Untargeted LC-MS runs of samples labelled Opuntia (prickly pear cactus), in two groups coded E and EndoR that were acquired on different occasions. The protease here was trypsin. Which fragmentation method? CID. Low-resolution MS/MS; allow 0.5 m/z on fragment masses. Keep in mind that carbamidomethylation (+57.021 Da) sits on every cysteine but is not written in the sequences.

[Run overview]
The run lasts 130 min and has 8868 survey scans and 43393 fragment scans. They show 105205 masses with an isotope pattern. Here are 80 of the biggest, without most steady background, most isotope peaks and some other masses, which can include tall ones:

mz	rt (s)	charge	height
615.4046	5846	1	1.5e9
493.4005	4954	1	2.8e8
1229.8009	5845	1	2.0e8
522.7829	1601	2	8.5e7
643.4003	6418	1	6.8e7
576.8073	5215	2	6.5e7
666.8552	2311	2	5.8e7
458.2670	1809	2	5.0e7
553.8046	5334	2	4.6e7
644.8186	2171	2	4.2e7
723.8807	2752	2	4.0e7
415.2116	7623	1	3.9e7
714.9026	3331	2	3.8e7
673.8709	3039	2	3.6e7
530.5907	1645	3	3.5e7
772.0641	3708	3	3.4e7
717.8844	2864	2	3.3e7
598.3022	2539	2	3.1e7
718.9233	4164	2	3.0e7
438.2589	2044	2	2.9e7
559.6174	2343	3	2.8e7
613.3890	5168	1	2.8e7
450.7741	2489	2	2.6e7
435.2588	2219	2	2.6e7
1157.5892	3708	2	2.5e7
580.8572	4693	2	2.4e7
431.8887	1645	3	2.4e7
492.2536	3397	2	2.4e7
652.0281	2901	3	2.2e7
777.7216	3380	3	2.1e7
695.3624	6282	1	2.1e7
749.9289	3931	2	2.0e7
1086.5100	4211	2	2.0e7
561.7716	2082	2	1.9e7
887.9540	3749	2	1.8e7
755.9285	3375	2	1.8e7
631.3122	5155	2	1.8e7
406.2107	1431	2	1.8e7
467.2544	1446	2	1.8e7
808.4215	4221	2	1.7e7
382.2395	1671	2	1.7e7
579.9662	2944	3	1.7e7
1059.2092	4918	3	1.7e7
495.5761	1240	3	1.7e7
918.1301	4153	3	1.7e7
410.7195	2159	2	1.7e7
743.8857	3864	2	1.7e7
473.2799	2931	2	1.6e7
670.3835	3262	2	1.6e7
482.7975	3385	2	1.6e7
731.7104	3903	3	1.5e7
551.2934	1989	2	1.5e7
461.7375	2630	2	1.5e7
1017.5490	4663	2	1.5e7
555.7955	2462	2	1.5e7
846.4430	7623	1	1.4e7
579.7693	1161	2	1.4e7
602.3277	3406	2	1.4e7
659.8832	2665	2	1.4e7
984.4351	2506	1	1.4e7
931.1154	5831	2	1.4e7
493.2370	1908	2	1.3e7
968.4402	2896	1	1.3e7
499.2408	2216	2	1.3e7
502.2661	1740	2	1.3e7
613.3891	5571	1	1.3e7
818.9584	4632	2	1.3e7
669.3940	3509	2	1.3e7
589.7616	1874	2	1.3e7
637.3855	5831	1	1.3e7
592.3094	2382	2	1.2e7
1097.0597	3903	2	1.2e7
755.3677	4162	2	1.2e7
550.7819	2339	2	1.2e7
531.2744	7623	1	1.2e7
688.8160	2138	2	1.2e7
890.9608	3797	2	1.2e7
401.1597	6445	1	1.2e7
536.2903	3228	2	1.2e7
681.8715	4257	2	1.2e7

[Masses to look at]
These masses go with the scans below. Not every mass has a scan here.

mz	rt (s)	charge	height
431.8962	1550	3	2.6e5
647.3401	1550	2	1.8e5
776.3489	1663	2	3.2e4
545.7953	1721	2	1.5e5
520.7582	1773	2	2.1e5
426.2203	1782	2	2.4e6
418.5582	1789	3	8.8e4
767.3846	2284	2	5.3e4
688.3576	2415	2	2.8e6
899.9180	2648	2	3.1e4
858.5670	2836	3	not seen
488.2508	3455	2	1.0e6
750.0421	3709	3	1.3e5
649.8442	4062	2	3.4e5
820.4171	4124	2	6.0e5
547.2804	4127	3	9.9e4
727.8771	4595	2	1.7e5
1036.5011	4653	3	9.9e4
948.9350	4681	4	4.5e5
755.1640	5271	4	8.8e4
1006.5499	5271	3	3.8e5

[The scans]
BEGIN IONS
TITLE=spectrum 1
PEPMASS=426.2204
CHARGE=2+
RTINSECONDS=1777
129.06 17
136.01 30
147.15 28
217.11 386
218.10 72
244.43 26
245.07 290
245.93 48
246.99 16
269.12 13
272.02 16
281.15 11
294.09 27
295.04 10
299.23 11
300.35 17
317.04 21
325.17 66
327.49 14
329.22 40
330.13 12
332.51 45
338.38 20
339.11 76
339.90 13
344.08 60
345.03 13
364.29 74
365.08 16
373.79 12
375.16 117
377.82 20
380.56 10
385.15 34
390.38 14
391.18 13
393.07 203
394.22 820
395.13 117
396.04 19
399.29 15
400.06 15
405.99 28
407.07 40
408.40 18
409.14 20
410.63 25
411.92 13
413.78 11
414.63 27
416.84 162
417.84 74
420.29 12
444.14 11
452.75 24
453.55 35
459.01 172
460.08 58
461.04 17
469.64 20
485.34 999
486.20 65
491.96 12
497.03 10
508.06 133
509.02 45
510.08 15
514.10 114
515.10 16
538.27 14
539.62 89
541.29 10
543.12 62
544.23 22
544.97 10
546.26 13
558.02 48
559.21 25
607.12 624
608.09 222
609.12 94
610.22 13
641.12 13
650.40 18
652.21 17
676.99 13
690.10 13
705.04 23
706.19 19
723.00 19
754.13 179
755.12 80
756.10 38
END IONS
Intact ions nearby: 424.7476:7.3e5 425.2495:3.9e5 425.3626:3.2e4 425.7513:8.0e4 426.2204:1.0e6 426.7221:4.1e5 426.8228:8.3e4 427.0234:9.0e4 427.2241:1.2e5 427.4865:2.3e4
What it could be:
- PFVDVM[Oxidation]K [secure]
Assigned peaks: y5 at 607.12; a2 at 217.11; b2 at 245.07; y5 M+1 at 608.09; y3 at 393.07; y6 at 754.13; b4 at 459.01; p-H2O²⁺ at 416.84; y4 at 508.06; y6 M+1 at 755.12; b3 at 344.08; b4 M+1 at 460.08; y4 M+1 at 509.02; y2 at 294.09

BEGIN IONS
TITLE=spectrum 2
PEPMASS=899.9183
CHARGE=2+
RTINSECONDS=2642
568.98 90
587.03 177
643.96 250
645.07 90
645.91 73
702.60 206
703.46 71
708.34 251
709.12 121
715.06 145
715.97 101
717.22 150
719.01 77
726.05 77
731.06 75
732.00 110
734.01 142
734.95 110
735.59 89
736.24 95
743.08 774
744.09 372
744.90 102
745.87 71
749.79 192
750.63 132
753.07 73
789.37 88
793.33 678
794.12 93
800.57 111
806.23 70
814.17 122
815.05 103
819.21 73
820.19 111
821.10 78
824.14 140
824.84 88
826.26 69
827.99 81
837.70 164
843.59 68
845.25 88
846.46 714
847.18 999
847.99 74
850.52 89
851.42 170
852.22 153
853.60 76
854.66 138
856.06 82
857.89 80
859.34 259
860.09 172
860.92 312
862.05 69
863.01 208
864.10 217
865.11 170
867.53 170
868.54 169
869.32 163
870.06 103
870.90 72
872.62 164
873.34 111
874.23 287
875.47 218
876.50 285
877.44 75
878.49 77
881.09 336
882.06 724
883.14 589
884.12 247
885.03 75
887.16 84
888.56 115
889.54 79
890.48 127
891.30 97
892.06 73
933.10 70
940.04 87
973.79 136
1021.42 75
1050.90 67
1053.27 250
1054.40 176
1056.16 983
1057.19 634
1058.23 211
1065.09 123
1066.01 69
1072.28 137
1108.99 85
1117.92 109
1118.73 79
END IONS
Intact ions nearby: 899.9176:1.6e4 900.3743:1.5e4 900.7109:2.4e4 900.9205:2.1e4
What it could be:
- [Gln->pyro-Glu]-QM[Oxidation]GEAAGVPIEPESQTR [probable]
Assigned peaks: y9 at 1056.16; b8 at 743.08; y7 at 846.46; y9 M+1 at 1057.19; b8 M+1 at 744.09; b7 at 643.96; b6 at 587.03; y6 at 717.22; b7 M+1 at 645.07; b6-H2O at 568.98; b8-NH3 at 726.05

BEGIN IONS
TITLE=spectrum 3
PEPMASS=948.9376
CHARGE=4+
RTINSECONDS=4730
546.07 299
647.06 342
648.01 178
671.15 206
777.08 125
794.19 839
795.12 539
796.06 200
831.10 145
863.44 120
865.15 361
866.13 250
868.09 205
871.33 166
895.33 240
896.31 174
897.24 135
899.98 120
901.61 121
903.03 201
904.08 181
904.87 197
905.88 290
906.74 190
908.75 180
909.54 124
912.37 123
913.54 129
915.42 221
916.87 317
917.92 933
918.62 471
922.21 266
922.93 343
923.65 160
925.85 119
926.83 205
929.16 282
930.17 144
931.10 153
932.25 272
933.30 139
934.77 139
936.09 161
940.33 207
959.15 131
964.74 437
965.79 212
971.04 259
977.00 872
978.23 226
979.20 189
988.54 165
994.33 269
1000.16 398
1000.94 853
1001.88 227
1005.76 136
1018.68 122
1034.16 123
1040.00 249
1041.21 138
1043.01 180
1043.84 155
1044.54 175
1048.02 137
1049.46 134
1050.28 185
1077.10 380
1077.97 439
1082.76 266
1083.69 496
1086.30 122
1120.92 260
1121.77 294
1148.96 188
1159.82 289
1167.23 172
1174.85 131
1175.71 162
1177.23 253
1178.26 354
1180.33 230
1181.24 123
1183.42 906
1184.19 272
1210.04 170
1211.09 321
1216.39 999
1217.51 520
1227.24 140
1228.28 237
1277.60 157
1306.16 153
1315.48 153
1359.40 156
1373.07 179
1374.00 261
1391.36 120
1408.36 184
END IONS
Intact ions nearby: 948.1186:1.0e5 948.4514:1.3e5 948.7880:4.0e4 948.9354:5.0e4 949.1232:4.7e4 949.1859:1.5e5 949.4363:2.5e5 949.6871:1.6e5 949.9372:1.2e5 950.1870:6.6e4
What it could be:
- LCHM[Oxidation]TLSHDNTGPDPSW[Oxidation]DVEYVEVIAFTDNAVK [outside chance]
- LCH[Oxidation]M[Oxidation]TLSHDNTGPDPSWDVEYVEVIAFTDNAVK [outside chance]
- LCHM[Oxidation]TLSH[Oxidation]DNTGPDPSWDVEYVEVIAFTDNAVK [outside chance]
- LCHM[Oxidation]TLSHDNTGP[Oxidation]DPSWDVEYVEVIAFTDNAVK [outside chance]
Assigned peaks, assuming the first: b32³⁺ at 1216.39; y7 at 794.19; y7 M+1 at 795.12; y8 at 865.15; y6 at 647.06; y5 at 546.07; y8 M+1 at 866.13; y6 M+1 at 648.01

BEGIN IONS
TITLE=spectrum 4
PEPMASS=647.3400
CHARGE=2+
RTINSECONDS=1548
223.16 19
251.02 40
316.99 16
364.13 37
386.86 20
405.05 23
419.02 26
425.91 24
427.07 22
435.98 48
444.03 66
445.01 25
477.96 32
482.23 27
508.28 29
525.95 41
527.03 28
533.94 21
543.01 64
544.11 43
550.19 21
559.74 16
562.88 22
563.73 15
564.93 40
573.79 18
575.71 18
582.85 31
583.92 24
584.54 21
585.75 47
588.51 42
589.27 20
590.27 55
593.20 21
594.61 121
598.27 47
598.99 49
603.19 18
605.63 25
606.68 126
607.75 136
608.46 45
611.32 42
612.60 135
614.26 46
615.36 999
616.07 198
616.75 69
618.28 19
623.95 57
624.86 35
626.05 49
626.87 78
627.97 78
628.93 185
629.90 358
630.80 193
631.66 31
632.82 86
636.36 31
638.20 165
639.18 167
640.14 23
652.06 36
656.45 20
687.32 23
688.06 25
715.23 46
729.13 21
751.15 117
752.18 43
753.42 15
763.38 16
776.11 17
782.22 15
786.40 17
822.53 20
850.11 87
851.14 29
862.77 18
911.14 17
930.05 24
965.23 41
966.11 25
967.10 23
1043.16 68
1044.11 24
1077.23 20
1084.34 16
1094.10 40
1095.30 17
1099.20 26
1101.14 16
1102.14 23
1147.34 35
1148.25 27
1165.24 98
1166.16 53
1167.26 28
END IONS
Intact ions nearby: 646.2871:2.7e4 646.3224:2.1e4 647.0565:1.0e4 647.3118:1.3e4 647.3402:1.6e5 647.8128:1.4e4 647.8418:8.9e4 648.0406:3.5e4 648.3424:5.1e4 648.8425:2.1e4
What it could be:
- KAEDVVSSM[Oxidation]LAK [secure]
Assigned peaks: p-NH3²⁺ at 639.18; p-H2O²⁺ at 638.20; y7 at 751.15; y11 at 1165.24; y8 at 850.11; b4 at 444.03; b5 at 543.01; y11 M+1 at 1166.16; y7 M+1 at 752.18; b5-NH3 at 525.95; y9 at 965.23; y6 at 652.06; y4 at 477.96; y8 M+1 at 851.14; y9 M+1 at 966.11; b4 M+1 at 445.01; b7 at 729.13

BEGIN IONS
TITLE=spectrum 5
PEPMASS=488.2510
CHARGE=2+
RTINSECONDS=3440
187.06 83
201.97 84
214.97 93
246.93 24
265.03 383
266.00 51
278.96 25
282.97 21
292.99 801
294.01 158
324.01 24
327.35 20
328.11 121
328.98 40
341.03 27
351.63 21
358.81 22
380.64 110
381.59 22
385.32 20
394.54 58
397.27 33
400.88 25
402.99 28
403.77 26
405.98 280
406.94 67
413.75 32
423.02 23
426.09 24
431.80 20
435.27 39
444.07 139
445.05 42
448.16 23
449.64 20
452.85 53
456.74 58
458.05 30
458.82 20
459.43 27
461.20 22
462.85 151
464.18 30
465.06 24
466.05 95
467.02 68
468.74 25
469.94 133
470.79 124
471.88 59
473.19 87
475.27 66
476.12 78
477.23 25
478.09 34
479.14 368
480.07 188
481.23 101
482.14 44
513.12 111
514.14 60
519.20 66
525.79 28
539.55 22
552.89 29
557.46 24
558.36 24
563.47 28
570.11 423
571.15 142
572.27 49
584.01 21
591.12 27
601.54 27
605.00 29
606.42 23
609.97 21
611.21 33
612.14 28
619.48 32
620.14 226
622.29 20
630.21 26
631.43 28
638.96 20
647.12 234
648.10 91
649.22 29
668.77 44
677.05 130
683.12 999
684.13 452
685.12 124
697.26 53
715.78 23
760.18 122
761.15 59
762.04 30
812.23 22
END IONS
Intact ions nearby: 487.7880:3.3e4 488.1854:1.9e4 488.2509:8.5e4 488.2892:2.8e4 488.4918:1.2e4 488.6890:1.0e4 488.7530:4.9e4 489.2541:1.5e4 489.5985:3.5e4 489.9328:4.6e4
What it could be:
- YELGPFIH [favoured]
Assigned peaks: y6 at 683.12; b2 at 292.99; y6 M+1 at 684.13; y5 at 570.11; a2 at 265.03; p-H2O²⁺ at 479.14; b3 at 405.98; y5 M+1 at 571.15; y4 at 513.12; b3 M+1 at 406.94; y7 at 812.23

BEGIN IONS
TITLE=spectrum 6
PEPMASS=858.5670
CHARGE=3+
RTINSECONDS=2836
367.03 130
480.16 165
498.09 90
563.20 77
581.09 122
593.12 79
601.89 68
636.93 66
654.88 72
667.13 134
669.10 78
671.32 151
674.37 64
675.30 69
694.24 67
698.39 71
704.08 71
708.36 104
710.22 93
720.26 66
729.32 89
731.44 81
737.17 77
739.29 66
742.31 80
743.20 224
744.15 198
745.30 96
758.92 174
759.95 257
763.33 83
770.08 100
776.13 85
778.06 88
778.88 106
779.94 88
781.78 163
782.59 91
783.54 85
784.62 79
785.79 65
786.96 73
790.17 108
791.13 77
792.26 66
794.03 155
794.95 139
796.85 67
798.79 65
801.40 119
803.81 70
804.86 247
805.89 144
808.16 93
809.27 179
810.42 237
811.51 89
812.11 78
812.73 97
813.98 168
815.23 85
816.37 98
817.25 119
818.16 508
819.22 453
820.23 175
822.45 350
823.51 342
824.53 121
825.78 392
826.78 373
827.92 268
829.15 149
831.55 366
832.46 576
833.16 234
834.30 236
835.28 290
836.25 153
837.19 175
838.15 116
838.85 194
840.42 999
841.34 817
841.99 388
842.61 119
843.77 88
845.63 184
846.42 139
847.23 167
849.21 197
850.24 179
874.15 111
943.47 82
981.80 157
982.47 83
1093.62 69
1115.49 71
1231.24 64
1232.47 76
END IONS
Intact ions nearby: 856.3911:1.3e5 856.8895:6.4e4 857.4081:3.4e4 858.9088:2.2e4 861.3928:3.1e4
What it could be: not identified

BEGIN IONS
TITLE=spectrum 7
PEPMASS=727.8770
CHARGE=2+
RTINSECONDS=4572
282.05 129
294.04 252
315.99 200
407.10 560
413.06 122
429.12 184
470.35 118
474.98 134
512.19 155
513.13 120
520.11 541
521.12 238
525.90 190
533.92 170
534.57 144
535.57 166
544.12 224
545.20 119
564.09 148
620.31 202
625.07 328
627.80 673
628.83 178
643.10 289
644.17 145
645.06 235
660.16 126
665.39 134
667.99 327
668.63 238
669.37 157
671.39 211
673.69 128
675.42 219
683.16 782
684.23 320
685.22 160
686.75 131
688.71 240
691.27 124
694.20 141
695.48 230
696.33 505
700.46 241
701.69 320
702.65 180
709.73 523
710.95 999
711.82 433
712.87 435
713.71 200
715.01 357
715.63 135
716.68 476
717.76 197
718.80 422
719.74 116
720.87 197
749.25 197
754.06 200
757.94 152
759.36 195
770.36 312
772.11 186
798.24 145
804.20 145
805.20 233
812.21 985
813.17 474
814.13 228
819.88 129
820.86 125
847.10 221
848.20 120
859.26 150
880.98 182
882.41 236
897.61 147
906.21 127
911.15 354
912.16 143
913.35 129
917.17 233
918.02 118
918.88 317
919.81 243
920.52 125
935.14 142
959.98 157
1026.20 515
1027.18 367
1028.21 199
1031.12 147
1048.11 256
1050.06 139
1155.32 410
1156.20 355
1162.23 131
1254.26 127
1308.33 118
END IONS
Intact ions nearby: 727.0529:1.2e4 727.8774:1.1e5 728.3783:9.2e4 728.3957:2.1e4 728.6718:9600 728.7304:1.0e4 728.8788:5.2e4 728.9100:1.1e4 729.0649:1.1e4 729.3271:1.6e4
What it could be:
- LSVEDVEYLLM[Oxidation]K [secure]
Assigned peaks: y6 at 812.21; y5 at 683.16; y10²⁺ at 627.80; y3 at 407.10; y4 at 520.11; y8 at 1026.20; y6 M+1 at 813.17; p-H2O²⁺ at 718.80; y9 at 1155.32; y8 M+1 at 1027.18; y9 M+1 at 1156.20; y7 at 911.15; y5 M+1 at 684.23; b6 at 643.10; y2 at 294.04; y4 M+1 at 521.12; b8-H2O at 917.17; b5 at 544.12; y11²⁺ at 671.39; b7 at 772.11; b4 at 429.12; b6 M+1 at 644.17; y7 M+1 at 912.16; b8 at 935.14; b3-H2O at 282.05; y10 at 1254.26; b8-H2O M+1 at 918.02; b11 at 1308.33

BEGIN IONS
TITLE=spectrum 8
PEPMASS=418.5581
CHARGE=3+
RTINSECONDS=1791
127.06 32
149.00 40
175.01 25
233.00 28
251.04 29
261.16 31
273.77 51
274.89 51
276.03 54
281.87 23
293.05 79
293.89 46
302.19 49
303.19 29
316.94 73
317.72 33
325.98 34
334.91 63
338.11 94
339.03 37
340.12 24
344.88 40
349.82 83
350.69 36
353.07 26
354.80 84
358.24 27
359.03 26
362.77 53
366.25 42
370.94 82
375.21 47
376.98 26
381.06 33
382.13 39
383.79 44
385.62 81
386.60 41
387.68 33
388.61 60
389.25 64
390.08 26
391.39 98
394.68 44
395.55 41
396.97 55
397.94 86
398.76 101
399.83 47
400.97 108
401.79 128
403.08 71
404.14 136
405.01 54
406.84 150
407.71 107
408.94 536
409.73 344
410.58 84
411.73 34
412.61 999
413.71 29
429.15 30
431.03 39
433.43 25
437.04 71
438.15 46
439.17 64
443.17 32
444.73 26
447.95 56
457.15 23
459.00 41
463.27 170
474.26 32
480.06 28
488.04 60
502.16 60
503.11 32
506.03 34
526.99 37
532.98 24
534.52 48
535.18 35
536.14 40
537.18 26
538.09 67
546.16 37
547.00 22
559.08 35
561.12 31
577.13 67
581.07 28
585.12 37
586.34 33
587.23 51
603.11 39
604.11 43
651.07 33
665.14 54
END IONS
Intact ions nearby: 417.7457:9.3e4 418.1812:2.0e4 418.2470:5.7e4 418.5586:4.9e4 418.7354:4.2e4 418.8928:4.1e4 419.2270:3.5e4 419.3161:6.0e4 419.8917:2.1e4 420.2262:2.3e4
What it could be:
- HIDATLGSGNLR [probable]
Assigned peaks: p-H2O³⁺ at 412.61; y8²⁺ at 408.94; a3 at 338.11; b8²⁺ at 397.94; b7²⁺ at 354.80; b4 at 437.04; b5 at 538.09; y5 at 546.16; b2 at 251.04; y1 at 175.01

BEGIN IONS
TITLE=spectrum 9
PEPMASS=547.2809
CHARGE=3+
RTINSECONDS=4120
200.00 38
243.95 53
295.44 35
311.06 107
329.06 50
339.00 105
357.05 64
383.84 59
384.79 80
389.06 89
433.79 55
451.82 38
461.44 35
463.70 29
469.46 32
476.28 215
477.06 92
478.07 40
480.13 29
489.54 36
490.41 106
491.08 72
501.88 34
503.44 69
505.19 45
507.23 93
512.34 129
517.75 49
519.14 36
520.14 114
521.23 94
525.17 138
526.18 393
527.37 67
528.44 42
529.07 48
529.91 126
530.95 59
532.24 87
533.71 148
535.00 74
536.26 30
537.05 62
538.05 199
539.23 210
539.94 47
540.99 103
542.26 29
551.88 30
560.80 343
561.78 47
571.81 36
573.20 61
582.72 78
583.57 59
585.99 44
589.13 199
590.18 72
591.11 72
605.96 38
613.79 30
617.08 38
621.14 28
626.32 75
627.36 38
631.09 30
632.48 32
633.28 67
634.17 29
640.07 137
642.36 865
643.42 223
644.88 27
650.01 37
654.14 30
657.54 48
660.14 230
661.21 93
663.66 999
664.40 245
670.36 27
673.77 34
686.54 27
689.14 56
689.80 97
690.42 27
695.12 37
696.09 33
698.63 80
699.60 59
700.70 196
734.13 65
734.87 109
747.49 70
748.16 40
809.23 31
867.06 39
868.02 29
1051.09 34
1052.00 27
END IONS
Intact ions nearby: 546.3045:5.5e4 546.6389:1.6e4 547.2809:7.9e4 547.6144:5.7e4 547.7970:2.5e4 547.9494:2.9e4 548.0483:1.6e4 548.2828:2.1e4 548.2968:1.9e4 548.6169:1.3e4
What it could be:
- GDALYAM[Oxidation]ELALSLEK [secure]
Assigned peaks: y11²⁺ at 642.36; b10²⁺ at 526.18; y10²⁺ at 560.80; y6 at 660.14; y4 at 476.28; y5 at 589.13; y9²⁺ at 525.17; b5 at 520.14; y13²⁺ at 734.87; b9²⁺ at 490.41; b4-H2O at 339.00; y12-H2O²⁺ at 689.80; y6 M+1 at 661.21; y3 at 389.06; y12²⁺ at 698.63; y5 M+1 at 590.18; b6 at 591.11; b4 at 357.05; b3 at 243.95

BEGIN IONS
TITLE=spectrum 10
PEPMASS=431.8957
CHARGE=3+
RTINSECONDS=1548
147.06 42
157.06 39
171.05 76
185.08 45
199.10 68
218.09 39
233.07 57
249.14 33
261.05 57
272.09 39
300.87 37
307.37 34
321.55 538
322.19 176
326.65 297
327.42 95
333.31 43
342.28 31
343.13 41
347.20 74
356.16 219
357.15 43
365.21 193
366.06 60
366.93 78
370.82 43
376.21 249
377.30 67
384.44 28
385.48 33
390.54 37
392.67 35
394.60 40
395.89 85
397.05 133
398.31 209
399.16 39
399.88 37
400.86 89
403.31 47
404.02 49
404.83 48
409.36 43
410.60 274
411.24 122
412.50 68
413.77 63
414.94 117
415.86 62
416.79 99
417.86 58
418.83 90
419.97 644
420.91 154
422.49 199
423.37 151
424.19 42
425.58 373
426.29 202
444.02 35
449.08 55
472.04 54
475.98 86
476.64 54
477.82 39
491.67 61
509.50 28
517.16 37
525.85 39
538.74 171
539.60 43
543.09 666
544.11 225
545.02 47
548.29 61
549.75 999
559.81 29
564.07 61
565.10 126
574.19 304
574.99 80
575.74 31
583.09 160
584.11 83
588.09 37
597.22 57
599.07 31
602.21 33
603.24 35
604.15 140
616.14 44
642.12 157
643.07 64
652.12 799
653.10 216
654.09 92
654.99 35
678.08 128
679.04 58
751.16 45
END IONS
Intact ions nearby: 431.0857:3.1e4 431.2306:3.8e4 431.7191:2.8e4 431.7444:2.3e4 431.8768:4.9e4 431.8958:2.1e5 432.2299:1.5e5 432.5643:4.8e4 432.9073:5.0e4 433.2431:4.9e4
Same neutral mass as scan 4, in a different charge state and at about the same time. Shared peaks include scan 4's b4, b5, y6 and y7.
What it could be:
- KAEDVVSSM[Oxidation]LAK [secure]
Assigned peaks: y6 at 652.12; b5 at 543.09; b6²⁺ at 321.55; y8²⁺ at 425.58; b11²⁺ at 574.19; y6²⁺ at 326.65; y7²⁺ at 376.21; b5 M+1 at 544.11; b7-H2O²⁺ at 356.16; y6 M+1 at 653.10; b7²⁺ at 365.21; b10²⁺ or y10-H2O²⁺ at 538.74; y11²⁺ at 583.09; b6 at 642.12; y5 at 565.10; b6 M+1 at 643.07; y7 at 751.16; b4 at 444.02

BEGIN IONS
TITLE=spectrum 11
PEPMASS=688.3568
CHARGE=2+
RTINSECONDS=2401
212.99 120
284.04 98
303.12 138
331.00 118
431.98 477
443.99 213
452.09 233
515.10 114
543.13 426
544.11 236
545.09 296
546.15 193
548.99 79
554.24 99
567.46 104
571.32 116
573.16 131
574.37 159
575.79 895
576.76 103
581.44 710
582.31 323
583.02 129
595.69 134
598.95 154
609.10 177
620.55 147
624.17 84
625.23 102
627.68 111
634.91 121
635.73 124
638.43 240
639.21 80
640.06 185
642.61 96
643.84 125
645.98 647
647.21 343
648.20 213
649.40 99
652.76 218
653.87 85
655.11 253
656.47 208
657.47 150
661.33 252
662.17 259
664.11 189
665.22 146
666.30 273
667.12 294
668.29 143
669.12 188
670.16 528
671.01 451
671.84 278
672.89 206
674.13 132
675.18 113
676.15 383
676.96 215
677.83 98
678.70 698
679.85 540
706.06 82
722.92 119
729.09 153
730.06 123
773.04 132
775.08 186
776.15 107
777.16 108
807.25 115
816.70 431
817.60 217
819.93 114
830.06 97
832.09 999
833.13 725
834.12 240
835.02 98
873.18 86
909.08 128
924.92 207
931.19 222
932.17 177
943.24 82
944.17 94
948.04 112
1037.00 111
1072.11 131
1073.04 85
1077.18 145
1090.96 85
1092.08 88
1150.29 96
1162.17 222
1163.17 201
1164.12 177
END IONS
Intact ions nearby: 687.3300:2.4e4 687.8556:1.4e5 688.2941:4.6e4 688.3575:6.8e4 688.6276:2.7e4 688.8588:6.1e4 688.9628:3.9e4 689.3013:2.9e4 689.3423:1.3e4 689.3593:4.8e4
What it could be:
- VIACVGETLEQR picked at isotope +1 [probable]
Assigned peaks: y7 at 832.09; y10²⁺ at 581.44; p-H2O²⁺ at 678.70; y5 at 645.98; y3 at 431.98; b5 at 543.13; y4 at 545.09; y8 at 931.19; b4 at 443.99; b7 at 729.09; y2 at 303.12; b2 at 212.99; a5 at 515.10; b3 at 284.04; b9 at 943.24

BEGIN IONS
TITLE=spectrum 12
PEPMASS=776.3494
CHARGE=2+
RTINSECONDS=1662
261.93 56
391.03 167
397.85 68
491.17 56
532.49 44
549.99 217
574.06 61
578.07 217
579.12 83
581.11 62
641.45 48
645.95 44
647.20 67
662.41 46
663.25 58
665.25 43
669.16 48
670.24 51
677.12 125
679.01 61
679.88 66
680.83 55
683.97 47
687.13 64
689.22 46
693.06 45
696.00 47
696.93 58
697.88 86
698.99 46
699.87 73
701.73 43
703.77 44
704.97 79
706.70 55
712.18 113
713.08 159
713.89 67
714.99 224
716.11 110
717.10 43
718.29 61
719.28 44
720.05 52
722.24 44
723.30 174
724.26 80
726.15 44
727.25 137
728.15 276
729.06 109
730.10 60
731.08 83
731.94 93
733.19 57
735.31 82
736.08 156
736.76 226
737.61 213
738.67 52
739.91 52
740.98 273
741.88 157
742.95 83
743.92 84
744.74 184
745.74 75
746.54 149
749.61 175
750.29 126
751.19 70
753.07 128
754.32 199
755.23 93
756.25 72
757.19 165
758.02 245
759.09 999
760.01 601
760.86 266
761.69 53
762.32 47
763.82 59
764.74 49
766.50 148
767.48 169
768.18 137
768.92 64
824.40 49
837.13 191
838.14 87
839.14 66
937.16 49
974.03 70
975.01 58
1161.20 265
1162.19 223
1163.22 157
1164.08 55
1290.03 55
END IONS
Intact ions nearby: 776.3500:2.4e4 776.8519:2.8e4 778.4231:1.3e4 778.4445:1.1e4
What it could be:
- M[Oxidation]NEPQVCVSTTNR [probable]
Assigned peaks: y10 at 1161.20; b6 at 714.99; y5 at 578.07; y7 at 837.13; b3 at 391.03; y6 at 677.12; b6 M+1 at 716.11; y7 M+1 at 838.14; y5 M+1 at 579.12; b8 at 974.03; y4 at 491.17; b2 at 261.93

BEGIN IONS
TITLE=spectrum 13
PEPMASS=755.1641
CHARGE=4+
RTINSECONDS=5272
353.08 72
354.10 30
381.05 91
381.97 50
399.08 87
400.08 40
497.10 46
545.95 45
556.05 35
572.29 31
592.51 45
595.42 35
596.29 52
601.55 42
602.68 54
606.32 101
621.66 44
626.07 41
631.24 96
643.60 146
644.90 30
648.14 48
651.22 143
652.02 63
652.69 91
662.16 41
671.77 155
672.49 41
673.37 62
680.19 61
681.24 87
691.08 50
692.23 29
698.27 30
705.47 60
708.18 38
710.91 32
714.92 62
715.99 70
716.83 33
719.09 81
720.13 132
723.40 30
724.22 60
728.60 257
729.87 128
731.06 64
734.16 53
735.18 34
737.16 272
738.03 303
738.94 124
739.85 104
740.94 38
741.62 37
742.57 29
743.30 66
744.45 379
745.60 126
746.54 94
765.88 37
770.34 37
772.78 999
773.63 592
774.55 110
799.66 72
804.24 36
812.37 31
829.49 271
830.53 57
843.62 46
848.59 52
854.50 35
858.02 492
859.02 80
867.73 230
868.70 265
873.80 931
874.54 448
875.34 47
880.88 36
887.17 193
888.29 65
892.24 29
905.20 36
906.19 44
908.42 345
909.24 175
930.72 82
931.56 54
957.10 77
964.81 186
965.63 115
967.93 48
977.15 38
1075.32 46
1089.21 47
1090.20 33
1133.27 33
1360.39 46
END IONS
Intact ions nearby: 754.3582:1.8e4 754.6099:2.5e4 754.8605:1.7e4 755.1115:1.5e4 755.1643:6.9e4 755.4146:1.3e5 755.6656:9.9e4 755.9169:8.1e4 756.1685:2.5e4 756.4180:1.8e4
What it could be:
- EVGLPPGVLNILTGLGPEAGAPLAAHPDVDK [probable]
Assigned peaks: y16²⁺ at 772.78; y27³⁺ at 873.80; y18²⁺ at 858.02; y15²⁺ at 744.45; y19²⁺ at 908.42; y17²⁺ at 829.49; b15-H2O²⁺ at 728.60; y20²⁺ at 964.81; y19³⁺ at 606.32; y13²⁺ at 631.24; b4 at 399.08; y29³⁺ at 930.72

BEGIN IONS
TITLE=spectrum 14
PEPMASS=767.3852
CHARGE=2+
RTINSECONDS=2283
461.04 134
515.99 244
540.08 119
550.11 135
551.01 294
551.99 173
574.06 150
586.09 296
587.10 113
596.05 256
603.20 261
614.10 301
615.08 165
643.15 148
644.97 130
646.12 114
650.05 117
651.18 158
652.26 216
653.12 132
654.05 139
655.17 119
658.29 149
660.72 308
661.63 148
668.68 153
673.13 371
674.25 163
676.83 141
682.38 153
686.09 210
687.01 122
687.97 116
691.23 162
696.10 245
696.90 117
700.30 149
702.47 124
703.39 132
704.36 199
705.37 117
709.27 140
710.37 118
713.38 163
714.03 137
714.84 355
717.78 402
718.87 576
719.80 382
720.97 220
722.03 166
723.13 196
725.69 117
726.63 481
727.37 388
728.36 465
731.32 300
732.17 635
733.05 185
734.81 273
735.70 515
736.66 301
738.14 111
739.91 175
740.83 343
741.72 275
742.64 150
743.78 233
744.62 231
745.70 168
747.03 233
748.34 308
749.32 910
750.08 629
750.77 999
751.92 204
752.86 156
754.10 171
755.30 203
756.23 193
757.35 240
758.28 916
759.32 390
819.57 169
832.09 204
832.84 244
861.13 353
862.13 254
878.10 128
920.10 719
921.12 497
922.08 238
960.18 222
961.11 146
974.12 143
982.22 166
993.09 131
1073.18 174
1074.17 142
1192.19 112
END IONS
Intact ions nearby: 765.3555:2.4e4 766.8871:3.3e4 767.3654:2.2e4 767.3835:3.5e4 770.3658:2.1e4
What it could be:
- AM[Oxidation]EILVEESNVQR [secure]
Assigned peaks: p-H2O²⁺ at 758.28; y6 at 732.17; b6 at 673.13; y7 at 861.13; y5 at 603.20; y4 at 515.99; y8 at 960.18; y6 M+1 at 733.05; b6 M+1 at 674.25; b5 at 574.06; y8 M+1 at 961.11; b4 at 461.04

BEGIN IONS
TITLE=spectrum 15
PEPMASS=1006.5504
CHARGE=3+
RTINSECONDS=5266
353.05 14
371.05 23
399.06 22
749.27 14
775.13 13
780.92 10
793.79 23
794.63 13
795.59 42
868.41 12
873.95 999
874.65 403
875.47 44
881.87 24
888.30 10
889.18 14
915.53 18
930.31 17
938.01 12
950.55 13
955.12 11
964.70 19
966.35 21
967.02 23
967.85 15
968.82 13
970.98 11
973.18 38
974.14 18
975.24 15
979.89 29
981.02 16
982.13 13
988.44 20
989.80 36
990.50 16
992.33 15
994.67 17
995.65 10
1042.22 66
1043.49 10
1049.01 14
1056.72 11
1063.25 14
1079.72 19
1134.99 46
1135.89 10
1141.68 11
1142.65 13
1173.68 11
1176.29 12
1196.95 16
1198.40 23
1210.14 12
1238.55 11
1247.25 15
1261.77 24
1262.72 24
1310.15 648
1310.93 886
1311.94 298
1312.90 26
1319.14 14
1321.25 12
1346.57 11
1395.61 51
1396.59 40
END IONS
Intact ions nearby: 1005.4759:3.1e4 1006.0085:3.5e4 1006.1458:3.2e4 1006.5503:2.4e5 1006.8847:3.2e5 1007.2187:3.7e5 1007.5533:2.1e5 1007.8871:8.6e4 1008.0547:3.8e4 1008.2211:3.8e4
What it could be:
- EVGLPPGVLNILTGLGPEAGAPLAAHPDVDK [uncertain]
Assigned peaks: y27³⁺ at 873.95; y27²⁺ at 1310.15; y29²⁺ at 1395.61; y23²⁺ at 1134.99; b27-H2O²⁺ at 1262.72; b4 at 399.06

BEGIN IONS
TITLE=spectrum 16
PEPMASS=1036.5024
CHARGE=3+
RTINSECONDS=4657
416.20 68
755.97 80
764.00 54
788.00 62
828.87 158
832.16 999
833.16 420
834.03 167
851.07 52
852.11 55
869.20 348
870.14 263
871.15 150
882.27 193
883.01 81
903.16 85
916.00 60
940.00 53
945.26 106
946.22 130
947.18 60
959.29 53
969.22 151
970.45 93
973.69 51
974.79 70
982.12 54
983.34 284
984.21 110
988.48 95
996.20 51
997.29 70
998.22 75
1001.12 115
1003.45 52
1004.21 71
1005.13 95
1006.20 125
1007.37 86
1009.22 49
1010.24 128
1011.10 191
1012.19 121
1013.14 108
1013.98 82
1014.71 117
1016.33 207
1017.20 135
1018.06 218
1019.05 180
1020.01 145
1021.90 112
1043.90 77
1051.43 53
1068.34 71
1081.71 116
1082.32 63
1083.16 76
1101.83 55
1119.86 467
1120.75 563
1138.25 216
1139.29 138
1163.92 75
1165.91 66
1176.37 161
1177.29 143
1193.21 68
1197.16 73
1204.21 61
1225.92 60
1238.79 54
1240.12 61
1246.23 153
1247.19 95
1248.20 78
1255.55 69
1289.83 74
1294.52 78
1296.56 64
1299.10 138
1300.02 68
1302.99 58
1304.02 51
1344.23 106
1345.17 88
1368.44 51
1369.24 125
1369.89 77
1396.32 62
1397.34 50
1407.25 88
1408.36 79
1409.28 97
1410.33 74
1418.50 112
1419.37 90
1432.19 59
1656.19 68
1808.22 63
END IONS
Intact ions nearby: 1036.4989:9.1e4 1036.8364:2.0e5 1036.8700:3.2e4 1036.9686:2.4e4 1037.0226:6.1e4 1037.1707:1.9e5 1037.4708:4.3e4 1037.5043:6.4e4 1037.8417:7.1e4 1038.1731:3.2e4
What it could be:
- LEEGDLVICPAM[Oxidation]PVAEYCVLPSNYVPR [probable]
Assigned peaks: y7 at 832.16; y19²⁺ at 1119.86; y7 M+1 at 833.16; b8 at 869.20; y15²⁺ at 882.27; y20²⁺ at 1176.37; b25²⁺ at 1418.50

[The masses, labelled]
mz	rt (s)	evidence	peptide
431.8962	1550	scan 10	KAEDVVSSM[Oxidation]LAK
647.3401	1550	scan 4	KAEDVVSSM[Oxidation]LAK
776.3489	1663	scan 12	M[Oxidation]NEPQVCVSTTNR
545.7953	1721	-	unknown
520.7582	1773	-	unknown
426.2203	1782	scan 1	PFVDVM[Oxidation]K
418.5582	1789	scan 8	HIDATLGSGNLR
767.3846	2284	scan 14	AM[Oxidation]EILVEESNVQR
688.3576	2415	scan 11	VIACVGETLEQR picked at isotope +1
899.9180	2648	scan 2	[Gln->pyro-Glu]-QM[Oxidation]GEAAGVPIEPESQTR
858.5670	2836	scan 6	unknown
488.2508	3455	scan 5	YELGPFIH (uncertain)
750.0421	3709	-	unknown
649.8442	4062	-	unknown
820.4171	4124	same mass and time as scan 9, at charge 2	GDALYAM[Oxidation]ELALSLEK
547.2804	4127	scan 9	GDALYAM[Oxidation]ELALSLEK
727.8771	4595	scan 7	LSVEDVEYLLM[Oxidation]K
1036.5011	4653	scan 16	LEEGDLVICPAM[Oxidation]PVAEYCVLPSNYVPR
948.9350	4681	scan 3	LCHM[Oxidation]TLSHDNTGPDPSW[Oxidation]DVEYVEVIAFTDNAVK (only a guess)
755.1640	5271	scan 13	EVGLPPGVLNILTGLGPEAGAPLAAHPDVDK
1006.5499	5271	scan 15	EVGLPPGVLNILTGLGPEAGAPLAAHPDVDK (uncertain)